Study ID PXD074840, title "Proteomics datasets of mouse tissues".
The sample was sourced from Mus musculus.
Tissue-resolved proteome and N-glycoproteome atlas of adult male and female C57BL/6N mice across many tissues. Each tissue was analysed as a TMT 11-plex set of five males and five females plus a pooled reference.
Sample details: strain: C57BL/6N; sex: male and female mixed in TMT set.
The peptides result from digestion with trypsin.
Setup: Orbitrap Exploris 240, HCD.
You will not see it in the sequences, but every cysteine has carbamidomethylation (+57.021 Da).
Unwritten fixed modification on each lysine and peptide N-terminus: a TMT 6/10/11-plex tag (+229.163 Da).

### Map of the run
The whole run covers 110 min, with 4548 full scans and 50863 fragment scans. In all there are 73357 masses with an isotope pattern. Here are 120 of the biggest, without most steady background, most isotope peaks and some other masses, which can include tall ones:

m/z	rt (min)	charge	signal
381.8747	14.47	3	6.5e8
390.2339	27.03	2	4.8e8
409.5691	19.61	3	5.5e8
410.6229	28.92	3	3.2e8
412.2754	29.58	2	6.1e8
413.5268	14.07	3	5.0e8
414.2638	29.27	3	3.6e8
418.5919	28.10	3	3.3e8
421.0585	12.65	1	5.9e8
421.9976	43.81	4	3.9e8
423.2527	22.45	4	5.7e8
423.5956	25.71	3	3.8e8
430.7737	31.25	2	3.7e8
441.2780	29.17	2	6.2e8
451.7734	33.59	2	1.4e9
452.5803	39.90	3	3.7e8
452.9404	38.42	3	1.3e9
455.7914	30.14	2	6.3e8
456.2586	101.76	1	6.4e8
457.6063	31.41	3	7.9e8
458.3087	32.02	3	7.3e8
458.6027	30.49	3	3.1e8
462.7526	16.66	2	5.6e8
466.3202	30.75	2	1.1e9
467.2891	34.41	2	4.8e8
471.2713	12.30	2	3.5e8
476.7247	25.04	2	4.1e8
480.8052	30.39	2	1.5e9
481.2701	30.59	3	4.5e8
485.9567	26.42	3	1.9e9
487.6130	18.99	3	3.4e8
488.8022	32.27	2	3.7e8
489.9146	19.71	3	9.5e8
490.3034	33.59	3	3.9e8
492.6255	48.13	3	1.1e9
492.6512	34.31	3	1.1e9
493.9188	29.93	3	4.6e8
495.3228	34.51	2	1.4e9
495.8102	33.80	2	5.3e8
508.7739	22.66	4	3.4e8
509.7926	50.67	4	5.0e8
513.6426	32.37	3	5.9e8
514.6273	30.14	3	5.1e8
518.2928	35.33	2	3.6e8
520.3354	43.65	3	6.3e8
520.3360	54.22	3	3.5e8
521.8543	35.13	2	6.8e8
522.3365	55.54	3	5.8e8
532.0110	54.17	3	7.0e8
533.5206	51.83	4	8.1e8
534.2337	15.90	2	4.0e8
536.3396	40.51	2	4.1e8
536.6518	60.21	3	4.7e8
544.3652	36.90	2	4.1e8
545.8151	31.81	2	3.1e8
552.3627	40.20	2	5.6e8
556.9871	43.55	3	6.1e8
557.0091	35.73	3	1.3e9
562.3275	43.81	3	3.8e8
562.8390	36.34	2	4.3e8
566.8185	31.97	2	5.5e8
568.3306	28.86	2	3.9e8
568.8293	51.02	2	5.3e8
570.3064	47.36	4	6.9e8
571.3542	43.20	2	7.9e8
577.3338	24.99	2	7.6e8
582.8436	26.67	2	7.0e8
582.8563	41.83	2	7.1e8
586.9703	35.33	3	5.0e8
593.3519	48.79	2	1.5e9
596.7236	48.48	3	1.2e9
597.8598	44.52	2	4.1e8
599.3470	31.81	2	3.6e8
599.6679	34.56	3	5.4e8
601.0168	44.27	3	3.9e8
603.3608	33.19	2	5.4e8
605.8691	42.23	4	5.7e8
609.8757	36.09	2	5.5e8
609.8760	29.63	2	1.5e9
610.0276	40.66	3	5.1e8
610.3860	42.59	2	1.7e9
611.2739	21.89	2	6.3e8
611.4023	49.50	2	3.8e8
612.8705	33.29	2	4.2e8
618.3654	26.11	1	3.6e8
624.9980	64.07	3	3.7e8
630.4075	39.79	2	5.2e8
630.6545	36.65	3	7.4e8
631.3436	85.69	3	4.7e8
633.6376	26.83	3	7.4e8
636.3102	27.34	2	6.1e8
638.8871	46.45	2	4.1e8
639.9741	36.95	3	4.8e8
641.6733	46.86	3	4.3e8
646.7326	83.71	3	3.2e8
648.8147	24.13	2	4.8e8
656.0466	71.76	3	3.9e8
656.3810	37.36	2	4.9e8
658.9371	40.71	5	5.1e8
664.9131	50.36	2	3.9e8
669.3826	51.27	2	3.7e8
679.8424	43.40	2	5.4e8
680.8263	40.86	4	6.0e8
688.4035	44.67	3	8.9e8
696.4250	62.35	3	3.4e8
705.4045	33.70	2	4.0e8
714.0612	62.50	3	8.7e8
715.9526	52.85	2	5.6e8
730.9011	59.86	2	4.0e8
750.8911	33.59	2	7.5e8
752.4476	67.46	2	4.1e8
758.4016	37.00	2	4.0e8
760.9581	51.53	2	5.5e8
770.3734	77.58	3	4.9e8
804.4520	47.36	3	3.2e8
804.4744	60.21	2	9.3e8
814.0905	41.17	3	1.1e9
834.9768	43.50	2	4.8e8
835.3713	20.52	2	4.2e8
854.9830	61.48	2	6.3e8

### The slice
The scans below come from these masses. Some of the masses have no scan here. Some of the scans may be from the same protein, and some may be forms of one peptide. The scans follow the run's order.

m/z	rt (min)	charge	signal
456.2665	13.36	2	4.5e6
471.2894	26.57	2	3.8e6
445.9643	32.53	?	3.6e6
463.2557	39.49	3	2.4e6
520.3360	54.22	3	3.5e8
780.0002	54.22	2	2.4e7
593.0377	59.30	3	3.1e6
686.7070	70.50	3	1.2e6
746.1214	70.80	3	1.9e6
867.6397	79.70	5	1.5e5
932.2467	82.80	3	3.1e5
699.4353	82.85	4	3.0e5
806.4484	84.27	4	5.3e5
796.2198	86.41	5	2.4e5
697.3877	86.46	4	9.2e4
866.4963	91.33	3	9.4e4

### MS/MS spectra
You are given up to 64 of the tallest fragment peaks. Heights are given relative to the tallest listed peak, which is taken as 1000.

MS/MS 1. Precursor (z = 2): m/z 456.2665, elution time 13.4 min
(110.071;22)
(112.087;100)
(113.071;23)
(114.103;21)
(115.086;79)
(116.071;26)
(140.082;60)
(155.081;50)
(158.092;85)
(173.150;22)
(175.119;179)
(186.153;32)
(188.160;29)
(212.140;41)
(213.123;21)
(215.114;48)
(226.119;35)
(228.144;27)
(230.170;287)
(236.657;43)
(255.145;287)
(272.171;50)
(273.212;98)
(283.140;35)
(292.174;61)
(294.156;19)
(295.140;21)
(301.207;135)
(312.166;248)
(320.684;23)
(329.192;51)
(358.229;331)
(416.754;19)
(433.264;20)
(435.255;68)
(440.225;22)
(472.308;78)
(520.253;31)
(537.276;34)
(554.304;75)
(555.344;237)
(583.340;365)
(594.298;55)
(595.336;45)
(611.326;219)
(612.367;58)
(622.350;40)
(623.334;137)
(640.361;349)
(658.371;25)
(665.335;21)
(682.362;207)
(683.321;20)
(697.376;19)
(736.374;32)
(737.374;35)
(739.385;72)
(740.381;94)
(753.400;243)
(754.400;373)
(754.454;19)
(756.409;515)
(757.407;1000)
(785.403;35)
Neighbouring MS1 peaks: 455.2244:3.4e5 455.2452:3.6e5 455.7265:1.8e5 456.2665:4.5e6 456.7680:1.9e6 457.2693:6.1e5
Fragment ions: nothing assigned
Top candidate: not identified

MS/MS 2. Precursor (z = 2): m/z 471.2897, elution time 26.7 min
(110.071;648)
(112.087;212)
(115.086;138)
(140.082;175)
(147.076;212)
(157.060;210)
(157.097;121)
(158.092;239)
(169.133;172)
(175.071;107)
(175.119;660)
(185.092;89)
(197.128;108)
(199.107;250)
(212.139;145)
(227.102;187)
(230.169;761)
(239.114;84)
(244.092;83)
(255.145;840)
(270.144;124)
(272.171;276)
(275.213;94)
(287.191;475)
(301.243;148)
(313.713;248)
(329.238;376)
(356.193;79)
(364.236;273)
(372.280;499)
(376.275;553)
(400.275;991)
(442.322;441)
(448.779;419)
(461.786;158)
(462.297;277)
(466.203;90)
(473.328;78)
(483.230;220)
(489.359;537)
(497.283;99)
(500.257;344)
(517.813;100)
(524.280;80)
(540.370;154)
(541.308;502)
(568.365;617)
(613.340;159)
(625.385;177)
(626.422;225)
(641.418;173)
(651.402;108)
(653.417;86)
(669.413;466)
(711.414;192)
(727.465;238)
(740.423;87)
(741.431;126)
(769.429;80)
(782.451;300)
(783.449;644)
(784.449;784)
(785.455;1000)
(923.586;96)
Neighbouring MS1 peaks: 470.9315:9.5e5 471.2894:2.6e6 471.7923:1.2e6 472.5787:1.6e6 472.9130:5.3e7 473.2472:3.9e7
Fragment ions: 175.119 [y1], 500.257 [y5], 613.340 [y6], 329.238 [b1], 442.322 [b2], 653.417 [b5], 158.092 [y1-NH3], 483.230 [y5-NH3], 301.243 [a1], 112.087 [imm. R-NH3], 230.169 [tag ion]
Top candidate: VIPGGNR (75%) or GIPATPR isolated at M+1 (5%) or something else (20%)

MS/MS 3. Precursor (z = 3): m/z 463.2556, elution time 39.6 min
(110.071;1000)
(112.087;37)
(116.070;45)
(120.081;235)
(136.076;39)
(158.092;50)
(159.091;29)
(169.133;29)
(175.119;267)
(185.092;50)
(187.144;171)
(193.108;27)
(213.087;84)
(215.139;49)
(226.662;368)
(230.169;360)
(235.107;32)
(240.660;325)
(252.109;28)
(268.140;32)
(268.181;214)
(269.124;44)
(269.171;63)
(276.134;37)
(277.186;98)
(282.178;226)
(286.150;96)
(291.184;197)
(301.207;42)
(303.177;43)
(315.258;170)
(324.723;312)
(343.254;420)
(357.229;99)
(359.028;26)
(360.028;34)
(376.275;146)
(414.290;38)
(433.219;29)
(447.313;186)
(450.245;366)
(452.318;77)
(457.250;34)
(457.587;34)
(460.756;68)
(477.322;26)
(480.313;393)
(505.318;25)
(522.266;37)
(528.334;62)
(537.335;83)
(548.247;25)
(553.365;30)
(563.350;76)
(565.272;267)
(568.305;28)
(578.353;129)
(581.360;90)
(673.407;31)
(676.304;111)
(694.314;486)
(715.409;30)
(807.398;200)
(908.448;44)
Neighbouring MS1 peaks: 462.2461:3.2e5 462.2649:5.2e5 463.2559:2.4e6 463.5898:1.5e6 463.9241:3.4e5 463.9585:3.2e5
Fragment ions: 175.119 [y1], 303.177 [y2], 450.245 [y3], 565.272 [y4], 694.314 [y5], 807.398 [y6], 908.448 [y7], 343.254 [b1], 480.313 [b2], 240.660 [b2++], 581.360 [b3], 291.184 [b3++], 158.092 [y1-NH3], 286.150 [y2-NH3], 433.219 [y3-NH3], 548.247 [y4-NH3], 676.304 [y5-H2O], 563.350 [b3-H2O], 282.178 [b3-H2O++], 460.756 [b6-H2O++], 315.258 [a1], 452.318 [a2], 553.365 [a3], 457.250 [p-H2O+++], 187.144 [int. TL-CO], 215.139 [int. TL], 276.134 [int. FQ], 110.071 [imm. H], 112.087 [imm. R-NH3], 120.081 [imm. F], 230.169 [tag ion], 457.587 [p-H2O+++ isotope]
Top candidate: IHTLEDFQR (99%)

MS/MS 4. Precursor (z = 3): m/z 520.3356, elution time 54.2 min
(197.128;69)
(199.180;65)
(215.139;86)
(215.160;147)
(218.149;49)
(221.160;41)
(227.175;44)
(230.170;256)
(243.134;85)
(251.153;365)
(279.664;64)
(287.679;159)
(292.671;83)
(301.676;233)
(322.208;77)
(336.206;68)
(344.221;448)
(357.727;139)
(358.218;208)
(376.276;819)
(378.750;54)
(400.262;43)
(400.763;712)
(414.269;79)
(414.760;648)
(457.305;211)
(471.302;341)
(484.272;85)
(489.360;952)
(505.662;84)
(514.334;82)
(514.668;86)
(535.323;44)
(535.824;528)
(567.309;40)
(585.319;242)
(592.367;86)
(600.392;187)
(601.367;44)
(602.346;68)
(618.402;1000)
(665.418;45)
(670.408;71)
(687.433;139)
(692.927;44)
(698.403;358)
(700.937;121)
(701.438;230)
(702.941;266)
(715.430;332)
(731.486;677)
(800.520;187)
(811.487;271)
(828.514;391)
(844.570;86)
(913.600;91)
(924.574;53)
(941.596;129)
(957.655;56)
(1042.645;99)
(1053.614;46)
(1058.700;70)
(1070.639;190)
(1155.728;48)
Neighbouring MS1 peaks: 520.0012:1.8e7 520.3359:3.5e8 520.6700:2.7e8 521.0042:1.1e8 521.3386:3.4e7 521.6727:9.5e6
Fragment ions: 376.276 [y1], 489.360 [y2], 618.402 [y3], 731.486 [y4], 844.570 [y5], 957.655 [y6], 602.346 [b3], 301.676 [b3++], 715.430 [b4], 358.218 [b4++], 828.514 [b5], 414.760 [b5++], 941.596 [b6], 471.302 [b6++], 1070.639 [b7], 535.824 [b7++], 592.367 [b8++], 600.392 [y3-H2O], 585.319 [b3-NH3], 292.671 [b3-H2O++], 698.403 [b4-NH3], 811.487 [b5-NH3], 924.574 [b6-NH3], 1053.614 [b7-NH3], 687.433 [a4], 800.520 [a5], 913.600 [a6], 1042.645 [a7], 514.334 [p-H2O+++], 199.180 [int. LL-CO], 215.139 [int. EL-CO], 227.175 [int. LL], 243.134 [int. EL], 230.170 [tag ion], 514.668 [p-H2O+++ isotope]
Top candidate: SRELLLELK (60%) or SRLELLELK (15%) or something else (25%)

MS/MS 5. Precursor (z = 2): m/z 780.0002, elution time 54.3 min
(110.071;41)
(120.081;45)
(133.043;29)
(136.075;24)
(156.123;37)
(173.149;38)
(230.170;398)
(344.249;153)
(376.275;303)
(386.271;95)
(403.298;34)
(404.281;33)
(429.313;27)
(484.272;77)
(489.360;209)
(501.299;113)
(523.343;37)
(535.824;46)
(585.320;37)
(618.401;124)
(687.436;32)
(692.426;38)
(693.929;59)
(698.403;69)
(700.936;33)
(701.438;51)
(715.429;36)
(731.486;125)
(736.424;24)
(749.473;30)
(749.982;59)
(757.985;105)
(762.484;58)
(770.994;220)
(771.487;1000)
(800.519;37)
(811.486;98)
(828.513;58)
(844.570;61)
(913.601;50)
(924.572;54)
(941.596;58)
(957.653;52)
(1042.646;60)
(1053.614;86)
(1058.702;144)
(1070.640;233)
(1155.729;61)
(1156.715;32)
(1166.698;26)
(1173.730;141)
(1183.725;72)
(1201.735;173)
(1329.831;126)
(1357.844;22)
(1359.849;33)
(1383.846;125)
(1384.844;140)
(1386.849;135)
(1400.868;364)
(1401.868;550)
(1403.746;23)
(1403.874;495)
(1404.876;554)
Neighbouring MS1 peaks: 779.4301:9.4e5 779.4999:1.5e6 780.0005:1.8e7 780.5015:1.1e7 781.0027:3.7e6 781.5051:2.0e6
Fragment ions: 376.275 [y1], 489.360 [y2], 618.401 [y3], 731.486 [y4], 844.570 [y5], 715.429 [b4], 828.513 [b5], 941.596 [b6], 1070.640 [b7], 535.824 [b7++], 1183.725 [b8], 698.403 [b4-NH3], 811.486 [b5-NH3], 924.572 [b6-NH3], 1053.614 [b7-NH3], 1166.698 [b8-NH3], 687.436 [a4], 800.519 [a5], 913.601 [a6], 1042.646 [a7], 1155.729 [a8], 770.994 [p-H2O++], 771.487 [p-NH3++], 230.170 [tag ion]
Top candidate: SRLELLELK (60%) or RSLELLELK (35%)

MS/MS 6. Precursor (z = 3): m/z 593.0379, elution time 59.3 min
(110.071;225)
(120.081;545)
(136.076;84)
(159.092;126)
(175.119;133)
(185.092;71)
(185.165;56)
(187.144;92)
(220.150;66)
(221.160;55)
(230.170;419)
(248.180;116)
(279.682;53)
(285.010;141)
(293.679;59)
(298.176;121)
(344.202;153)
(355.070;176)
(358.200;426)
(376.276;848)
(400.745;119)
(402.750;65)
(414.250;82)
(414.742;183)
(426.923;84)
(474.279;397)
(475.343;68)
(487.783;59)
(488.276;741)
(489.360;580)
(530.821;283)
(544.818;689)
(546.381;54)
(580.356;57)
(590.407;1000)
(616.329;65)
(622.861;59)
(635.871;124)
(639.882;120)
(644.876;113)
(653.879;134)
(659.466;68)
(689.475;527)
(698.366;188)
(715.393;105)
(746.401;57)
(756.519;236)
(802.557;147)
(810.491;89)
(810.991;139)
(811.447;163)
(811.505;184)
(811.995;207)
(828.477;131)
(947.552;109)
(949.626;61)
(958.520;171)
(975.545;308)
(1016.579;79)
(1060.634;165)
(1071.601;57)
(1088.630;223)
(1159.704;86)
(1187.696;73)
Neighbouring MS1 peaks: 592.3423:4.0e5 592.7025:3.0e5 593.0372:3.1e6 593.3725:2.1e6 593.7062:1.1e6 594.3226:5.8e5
Fragment ions: 376.276 [y1], 489.360 [y2], 590.407 [y3], 689.475 [y4], 802.557 [y5], 949.626 [y6], 293.679 [b3++], 715.393 [b4], 358.200 [b4++], 828.477 [b5], 414.742 [b5++], 975.545 [b6], 488.276 [b6++], 1088.630 [b7], 544.818 [b7++], 1187.696 [b8], 644.876 [b9++], 220.150 [b2-H2O++], 698.366 [b4-NH3], 811.447 [b5-NH3], 958.520 [b6-NH3], 1071.601 [b7-NH3], 635.871 [b9-H2O++], 947.552 [a6], 1060.634 [a7], 1159.704 [a8], 120.081 [imm. F], 230.170 [tag ion]
Top candidate: AREEIFLVTLK (99%)

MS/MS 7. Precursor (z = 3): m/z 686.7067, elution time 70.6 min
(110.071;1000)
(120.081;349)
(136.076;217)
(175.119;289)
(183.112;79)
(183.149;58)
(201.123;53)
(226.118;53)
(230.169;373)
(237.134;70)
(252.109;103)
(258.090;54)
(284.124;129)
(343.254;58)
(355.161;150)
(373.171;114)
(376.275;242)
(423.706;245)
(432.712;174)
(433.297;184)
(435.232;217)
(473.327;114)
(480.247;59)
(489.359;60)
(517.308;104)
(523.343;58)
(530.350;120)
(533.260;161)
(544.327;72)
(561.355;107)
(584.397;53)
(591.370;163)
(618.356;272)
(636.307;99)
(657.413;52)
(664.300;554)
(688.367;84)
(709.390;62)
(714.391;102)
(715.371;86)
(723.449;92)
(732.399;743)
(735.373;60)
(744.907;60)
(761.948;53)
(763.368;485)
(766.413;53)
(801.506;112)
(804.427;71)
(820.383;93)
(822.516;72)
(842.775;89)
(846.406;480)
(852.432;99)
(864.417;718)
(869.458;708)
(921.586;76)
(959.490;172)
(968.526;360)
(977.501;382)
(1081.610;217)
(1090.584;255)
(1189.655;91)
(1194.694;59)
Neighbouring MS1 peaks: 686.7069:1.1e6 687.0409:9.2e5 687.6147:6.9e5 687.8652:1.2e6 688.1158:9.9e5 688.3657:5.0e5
Fragment ions: 175.119 [y1], 517.308 [y5], 618.356 [y6], 732.399 [y7], 869.458 [y8], 435.232 [y8++], 968.526 [y9], 1081.610 [y10], 1194.694 [y11], 533.260 [b3], 664.300 [b4], 763.368 [b5], 864.417 [b6], 977.501 [b7], 1090.584 [b8], 1189.655 [b9], 714.391 [y7-H2O], 715.371 [y7-NH3], 852.432 [y8-NH3], 846.406 [b6-H2O], 959.490 [b7-H2O], 636.307 [a4], 735.373 [a5], 183.112 [int. VT-H2O], 201.123 [int. VT], 237.134 [int. VH], 252.109 [int. HN], 110.071 [imm. H], 230.169 [tag ion]
Top candidate: DMGMVTILVHNTASALR (99%)

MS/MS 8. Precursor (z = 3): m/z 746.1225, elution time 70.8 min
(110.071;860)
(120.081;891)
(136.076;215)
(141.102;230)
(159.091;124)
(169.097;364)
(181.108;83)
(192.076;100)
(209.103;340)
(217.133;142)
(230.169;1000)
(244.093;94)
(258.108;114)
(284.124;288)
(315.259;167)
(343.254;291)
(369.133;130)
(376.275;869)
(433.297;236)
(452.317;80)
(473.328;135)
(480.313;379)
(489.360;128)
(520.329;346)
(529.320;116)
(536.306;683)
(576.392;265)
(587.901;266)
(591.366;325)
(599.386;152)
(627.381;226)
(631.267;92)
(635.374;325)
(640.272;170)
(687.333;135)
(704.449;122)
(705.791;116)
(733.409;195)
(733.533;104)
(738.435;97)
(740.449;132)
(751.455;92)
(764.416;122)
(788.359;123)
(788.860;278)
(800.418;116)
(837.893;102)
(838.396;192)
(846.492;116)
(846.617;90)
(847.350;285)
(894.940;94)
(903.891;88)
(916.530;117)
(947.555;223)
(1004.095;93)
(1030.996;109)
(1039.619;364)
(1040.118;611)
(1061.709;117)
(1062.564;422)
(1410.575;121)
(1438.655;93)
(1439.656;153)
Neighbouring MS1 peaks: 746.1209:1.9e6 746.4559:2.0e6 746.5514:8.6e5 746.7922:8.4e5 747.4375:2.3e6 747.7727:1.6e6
Fragment ions: 376.275 [y1], 733.533 [y2], 846.617 [y3], 1061.709 [y5], 587.901 [y6++], 343.254 [b1], 529.320 [b3], 733.409 [b5], 846.492 [b6], 1062.564 [b8], 315.259 [a1], 740.449 [p-NH3+++], 244.093 [int. GEG], 120.081 [imm. F], 230.169 [tag ion]
Top candidate: IGEGFLTDLSQLKK (99%)

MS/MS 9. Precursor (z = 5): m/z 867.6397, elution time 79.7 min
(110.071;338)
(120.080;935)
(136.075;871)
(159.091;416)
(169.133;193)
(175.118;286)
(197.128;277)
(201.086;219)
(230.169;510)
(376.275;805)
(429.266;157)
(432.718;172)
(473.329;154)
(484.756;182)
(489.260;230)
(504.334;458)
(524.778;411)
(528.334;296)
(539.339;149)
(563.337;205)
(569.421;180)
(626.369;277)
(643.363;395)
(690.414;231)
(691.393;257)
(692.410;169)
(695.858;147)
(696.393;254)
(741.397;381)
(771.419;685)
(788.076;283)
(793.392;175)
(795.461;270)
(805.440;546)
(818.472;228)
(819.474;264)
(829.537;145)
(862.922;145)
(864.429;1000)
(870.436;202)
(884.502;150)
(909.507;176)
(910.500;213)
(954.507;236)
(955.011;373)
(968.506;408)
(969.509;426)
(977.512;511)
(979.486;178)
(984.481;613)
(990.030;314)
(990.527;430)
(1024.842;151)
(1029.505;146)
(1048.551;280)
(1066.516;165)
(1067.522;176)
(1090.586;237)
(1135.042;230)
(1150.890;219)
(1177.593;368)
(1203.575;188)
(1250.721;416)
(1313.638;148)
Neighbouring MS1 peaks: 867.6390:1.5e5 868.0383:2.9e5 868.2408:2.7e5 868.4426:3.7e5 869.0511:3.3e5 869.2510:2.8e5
Fragment ions: 175.118 [y1], 1135.042 [y16++], 1024.842 [y21+++], 1150.890 [y25+++], 429.266 [b2], 528.334 [b3], 643.363 [b4], 771.419 [b5], 884.502 [b6], 954.507 [b7-NH3], 110.071 [imm. H], 120.080 [imm. F], 136.075 [imm. Y], 230.169 [tag ion]
Top candidate: QAVDQISSGFFSPKDPDCFKDVVNMLMYHDR (90%)
Further peaks fit a co-eluting peptide: TAFDEAIAELDTLNEDSYK, 3+, precursor 868.44. Ions: 376.275 [y1], 539.339 [y2], 626.369 [y3], 741.397 [y4], 793.392 [b5], 864.429 [b6], 870.436 [y5], 977.512 [b7], 984.481 [y6], 1048.551 [b8], 1177.593 [b9], 1313.638 [y9]

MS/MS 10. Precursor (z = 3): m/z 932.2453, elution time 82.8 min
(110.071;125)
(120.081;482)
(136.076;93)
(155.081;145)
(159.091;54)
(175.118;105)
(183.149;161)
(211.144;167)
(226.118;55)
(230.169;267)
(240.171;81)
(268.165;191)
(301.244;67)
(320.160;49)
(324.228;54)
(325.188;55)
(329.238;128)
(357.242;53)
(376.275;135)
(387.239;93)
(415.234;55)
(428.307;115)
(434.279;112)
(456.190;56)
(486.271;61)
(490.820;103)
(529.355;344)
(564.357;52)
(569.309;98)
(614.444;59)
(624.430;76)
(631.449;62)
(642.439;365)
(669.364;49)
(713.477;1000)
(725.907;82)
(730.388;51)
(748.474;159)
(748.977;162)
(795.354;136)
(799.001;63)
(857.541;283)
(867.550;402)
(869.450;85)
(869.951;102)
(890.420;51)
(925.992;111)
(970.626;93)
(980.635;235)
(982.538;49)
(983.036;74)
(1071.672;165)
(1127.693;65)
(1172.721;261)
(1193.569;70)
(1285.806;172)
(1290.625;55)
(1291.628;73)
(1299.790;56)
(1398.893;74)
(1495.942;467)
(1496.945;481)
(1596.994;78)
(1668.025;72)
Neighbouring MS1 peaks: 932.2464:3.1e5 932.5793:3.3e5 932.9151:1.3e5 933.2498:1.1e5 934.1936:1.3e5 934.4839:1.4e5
Fragment ions: 175.118 [y1], 631.449 [y3], 857.541 [y5], 970.626 [y6], 1071.672 [y7], 1172.721 [y8], 1285.806 [y9], 1398.893 [y10], 1495.942 [y11], 748.474 [y11++], 1596.994 [y12], 799.001 [y12++], 1668.025 [y13], 329.238 [b1], 428.307 [b2], 529.355 [b3], 642.439 [b4], 713.477 [b5], 867.550 [b7], 980.635 [b8], 1299.790 [b11], 624.430 [b4-H2O], 301.244 [a1], 614.444 [a4], 155.081 [int. PG], 183.149 [int. PL-CO], 211.144 [int. PL], 226.118 [int. APG], 268.165 [int. PGL], 320.160 [int. FAT], 324.228 [int. PLL], 415.234 [int. PGLF], 486.271 [int. PGLFA], 120.081 [imm. F], 230.169 [tag ion], 748.977 [y11++ isotope], 1496.945 [y11 isotope]
Top candidate: VVTIAPGLFATPLLTTLPEKVR (99%)

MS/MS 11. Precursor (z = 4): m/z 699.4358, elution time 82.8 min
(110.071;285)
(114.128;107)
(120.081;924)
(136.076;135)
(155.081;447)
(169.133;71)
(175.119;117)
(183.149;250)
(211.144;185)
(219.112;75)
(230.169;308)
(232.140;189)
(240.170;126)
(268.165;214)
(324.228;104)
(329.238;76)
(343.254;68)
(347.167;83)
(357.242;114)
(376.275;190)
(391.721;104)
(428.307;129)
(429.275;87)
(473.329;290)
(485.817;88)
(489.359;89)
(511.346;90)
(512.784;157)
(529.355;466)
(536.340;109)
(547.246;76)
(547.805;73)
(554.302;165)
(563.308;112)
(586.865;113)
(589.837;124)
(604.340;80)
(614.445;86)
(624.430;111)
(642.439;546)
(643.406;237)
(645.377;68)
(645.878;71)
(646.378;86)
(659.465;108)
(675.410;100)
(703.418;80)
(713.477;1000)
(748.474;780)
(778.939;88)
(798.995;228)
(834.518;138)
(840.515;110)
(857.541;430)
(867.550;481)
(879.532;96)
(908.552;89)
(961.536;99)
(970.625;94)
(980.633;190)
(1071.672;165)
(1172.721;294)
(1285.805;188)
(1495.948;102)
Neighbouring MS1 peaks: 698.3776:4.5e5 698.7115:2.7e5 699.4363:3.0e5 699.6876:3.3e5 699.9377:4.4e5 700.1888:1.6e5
The same neutral mass as scan 10, at another charge and at about the same time. The peaks in common include scan 10's y5, y6, y7, y8, y9, y11, y11++ and y12++.
Fragment ions: 175.119 [y1], 857.541 [y5], 429.275 [y5++], 970.625 [y6], 485.817 [y6++], 1071.672 [y7], 536.340 [y7++], 1172.721 [y8], 586.865 [y8++], 1285.805 [y9], 643.406 [y9++], 1495.948 [y11], 748.474 [y11++], 798.995 [y12++], 834.518 [y13++], 329.238 [b1], 428.307 [b2], 529.355 [b3], 642.439 [b4], 713.477 [b5], 867.550 [b7], 980.633 [b8], 840.515 [y5-NH3], 511.346 [b3-H2O], 624.430 [b4-H2O], 614.445 [a4], 155.081 [int. PG], 183.149 [int. PL-CO], 211.144 [int. PL], 219.112 [int. FA], 268.165 [int. PGL], 324.228 [int. PLL], 120.081 [imm. F], 230.169 [tag ion]
Top candidate: VVTIAPGLFATPLLTTLPEKVR (99%)

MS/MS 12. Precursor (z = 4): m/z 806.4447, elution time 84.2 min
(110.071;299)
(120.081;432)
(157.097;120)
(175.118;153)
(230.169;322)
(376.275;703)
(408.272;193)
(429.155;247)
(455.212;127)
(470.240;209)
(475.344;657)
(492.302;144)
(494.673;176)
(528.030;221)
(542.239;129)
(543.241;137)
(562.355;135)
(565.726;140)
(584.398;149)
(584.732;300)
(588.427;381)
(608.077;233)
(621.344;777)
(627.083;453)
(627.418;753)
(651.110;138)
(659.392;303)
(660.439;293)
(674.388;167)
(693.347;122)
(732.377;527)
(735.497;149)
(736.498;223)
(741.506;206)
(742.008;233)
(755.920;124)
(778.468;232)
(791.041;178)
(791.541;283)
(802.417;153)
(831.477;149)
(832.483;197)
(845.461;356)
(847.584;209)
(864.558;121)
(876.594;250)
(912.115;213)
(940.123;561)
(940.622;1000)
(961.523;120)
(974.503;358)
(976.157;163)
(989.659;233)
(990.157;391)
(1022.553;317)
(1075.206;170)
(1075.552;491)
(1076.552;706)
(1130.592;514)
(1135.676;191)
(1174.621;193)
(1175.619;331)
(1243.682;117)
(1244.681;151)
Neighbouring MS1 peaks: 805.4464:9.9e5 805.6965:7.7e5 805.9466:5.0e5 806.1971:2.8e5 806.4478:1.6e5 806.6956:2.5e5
Fragment ions: 175.118 [y1], 408.272 [b3++], 674.388 [b8++], 755.920 [b9++], 845.461 [b18+++], 120.081 [imm. F], 230.169 [tag ion]
Top candidate: LKDFNVGDYIEAVLDRNLAENISR (60%) or something else (40%)

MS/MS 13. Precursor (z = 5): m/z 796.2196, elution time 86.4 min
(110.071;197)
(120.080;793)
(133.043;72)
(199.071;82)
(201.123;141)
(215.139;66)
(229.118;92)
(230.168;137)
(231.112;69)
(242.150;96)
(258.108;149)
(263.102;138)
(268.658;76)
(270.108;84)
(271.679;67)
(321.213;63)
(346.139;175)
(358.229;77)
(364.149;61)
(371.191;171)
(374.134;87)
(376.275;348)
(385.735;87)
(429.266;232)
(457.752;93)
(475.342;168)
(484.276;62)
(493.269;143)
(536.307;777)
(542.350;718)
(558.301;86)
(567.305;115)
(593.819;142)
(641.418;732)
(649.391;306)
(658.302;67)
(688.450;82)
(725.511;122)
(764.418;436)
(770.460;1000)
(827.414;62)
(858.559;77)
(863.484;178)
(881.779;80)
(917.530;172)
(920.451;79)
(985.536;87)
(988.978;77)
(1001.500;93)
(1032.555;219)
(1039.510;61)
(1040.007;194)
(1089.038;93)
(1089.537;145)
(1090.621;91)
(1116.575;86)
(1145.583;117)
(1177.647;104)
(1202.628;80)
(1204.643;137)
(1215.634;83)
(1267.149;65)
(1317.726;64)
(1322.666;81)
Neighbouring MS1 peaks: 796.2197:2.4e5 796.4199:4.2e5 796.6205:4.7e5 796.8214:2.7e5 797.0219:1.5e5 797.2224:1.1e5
Fragment ions: 376.275 [y1], 536.307 [y2], 268.658 [y2++], 649.391 [y3], 764.418 [y4], 863.484 [y5], 1090.621 [y8], 1177.647 [y9], 827.414 [y13++], 920.451 [y14++], 988.978 [y15++], 1039.510 [y16++], 1089.038 [y17++], 1145.583 [y18++], 358.229 [b1], 429.266 [b2], 542.350 [b3], 641.418 [b4], 770.460 [b5], 917.530 [b6], 1032.555 [b7], 1204.643 [b9], 1317.726 [b10], 1116.575 [b8-NH3], 201.123 [int. VT], 229.118 [int. VE], 242.150 [int. IQ], 258.108 [int. QE], 263.102 [int. FD], 346.139 [int. FDT-H2O], 364.149 [int. FDT], 371.191 [int. IQE], 484.276 [int. IQEI], 110.071 [imm. H], 120.080 [imm. F], 133.043 [imm. C(cam)], 230.168 [tag ion], 1089.537 [y17++ isotope]
Top candidate: QALVEFDTAIQEILVTHWHSDHSGGIVDICK (99%)

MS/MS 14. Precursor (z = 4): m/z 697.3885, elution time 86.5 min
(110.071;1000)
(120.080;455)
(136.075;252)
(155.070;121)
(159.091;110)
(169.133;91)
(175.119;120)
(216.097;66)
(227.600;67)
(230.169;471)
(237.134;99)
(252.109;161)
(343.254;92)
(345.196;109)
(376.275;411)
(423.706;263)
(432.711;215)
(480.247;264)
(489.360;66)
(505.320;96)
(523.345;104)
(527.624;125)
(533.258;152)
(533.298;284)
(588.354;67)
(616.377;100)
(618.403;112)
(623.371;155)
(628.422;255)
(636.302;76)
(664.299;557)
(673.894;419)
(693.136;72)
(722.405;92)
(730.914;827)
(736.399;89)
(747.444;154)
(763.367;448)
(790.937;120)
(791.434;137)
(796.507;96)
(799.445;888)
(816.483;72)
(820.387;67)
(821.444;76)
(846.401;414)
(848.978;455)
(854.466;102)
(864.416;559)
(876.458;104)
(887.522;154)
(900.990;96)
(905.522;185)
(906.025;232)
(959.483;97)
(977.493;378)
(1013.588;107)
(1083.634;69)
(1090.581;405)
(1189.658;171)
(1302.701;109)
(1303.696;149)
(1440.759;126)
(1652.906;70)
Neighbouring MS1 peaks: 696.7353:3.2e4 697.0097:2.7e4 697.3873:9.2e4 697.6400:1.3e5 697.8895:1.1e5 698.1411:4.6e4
Against scan 7, this peptide measures about 728.43 Da heavier. Recurring here: scan 7's b3, b4, b5, b6, b7, b8 and b9. Moved by the same mass, divided by the ion's charge: scan 7's y8++ to 799.445 (y12++ here).
Fragment ions: 376.275 [y1], 505.320 [y2], 618.403 [y3], 747.444 [y4], 623.371 [y9++], 673.894 [y10++], 730.914 [y11++], 799.445 [y12++], 533.298 [y12+++], 848.978 [y13++], 905.522 [y14++], 345.196 [b1], 533.258 [b3], 664.299 [b4], 763.367 [b5], 864.416 [b6], 977.493 [b7], 1090.581 [b8], 1189.658 [b9], 1440.759 [b11], 722.405 [y11-NH3++], 790.937 [y12-NH3++], 846.401 [b6-H2O], 959.483 [b7-H2O], 636.302 [a4], 693.136 [p-NH3++++], 216.097 [int. NT], 237.134 [int. VH], 252.109 [int. HN], 110.071 [imm. H], 230.169 [tag ion], 791.434 [y12-NH3++ isotope], 906.025 [y14++ isotope]
Top candidate: DMGMVTILVHNTASALRELEK (99%)

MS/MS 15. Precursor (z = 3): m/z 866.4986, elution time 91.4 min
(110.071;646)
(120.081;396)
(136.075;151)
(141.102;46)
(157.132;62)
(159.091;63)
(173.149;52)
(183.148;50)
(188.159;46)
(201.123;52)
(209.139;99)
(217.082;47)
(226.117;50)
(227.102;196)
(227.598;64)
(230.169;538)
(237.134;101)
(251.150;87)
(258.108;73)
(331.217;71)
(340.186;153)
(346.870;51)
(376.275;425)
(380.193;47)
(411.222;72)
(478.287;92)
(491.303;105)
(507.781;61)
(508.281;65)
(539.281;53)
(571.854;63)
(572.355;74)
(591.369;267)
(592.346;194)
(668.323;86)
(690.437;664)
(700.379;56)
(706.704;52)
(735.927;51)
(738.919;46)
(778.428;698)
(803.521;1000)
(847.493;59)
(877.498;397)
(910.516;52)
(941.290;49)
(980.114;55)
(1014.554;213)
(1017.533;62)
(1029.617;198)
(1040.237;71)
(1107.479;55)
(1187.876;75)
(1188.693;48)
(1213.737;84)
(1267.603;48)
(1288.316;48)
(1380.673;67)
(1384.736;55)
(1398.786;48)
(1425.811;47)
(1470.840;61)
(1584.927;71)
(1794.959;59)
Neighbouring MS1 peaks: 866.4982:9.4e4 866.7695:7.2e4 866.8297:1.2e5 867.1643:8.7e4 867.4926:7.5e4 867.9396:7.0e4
Fragment ions: 376.275 [y1], 491.303 [y2], 592.346 [y3], 778.428 [y4], 877.498 [y5], 1014.554 [y6], 507.781 [y6++], 1384.736 [y9], 1794.959 [y13], 331.217 [b1], 478.287 [b2], 591.369 [b3], 690.437 [b4], 803.521 [b5], 1029.617 [b7], 1213.737 [b9], 1470.840 [b11], 209.139 [int. HV-CO], 217.082 [int. TD], 227.102 [int. PE], 237.134 [int. HV], 251.150 [int. LH], 258.108 [int. QE], 340.186 [int. IPE], 380.193 [int. ELH], 411.222 [int. PELA], 539.281 [int. PELAQ], 668.323 [int. PELAQE], 110.071 [imm. H], 120.081 [imm. F], 159.091 [imm. W], 230.169 [tag ion], 508.281 [y6++ isotope]
Top candidate: TFLVIPELAQELHVWTDK (99%)

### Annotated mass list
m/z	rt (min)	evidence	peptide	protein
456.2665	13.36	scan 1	unassigned	-
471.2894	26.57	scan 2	VIPGGNR (uncertain)	Azgp1, if the peptide is right
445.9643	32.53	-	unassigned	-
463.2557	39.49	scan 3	IHTLEDFQR	Hsd17b10
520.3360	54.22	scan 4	SRELLLELK (uncertain)	-
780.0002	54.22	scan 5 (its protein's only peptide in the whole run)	SRLELLELK (uncertain)	Sh3d21, if the peptide is right (rests on one peptide)
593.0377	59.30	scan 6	AREEIFLVTLK	Azgp1
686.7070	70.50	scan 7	DMGMVTILVHNTASALR	Ephx2
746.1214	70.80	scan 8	IGEGFLTDLSQLKK	Pygb
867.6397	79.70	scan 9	QAVDQISSGFFSPKDPDCFKDVVNMLMYHDR	Pygb
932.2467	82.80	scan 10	VVTIAPGLFATPLLTTLPEKVR	Hsd17b10
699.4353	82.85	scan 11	VVTIAPGLFATPLLTTLPEKVR	Hsd17b10
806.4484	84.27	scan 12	LKDFNVGDYIEAVLDRNLAENISR (uncertain)	Pygb, if the peptide is right
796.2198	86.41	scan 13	QALVEFDTAIQEILVTHWHSDHSGGIVDICK	Lactb2
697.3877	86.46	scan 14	DMGMVTILVHNTASALRELEK	Ephx2
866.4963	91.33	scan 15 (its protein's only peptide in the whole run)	TFLVIPELAQELHVWTDK	Nt5c2 (rests on one peptide)

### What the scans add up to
- Scans 3, 10 and 11: 2 peptides of 3-hydroxyacyl-CoA dehydrogenase type-2 (Hsd17b10, A2AFQ2). These scans cover residues 108-116 and 203-224 of its 271 residues.
- Scans 7 and 14: 2 peptides of Bifunctional epoxide hydrolase 2 (Ephx2, P34914). These scans cover residues 195-215 of its 554 residues.
- Scans 8 and 9: 2 peptides of Glycogen phosphorylase, brain form (Pygb, Q8CI94). These scans cover residues 508-521 and 741-771 of its 843 residues. Scan 12 may belong here too.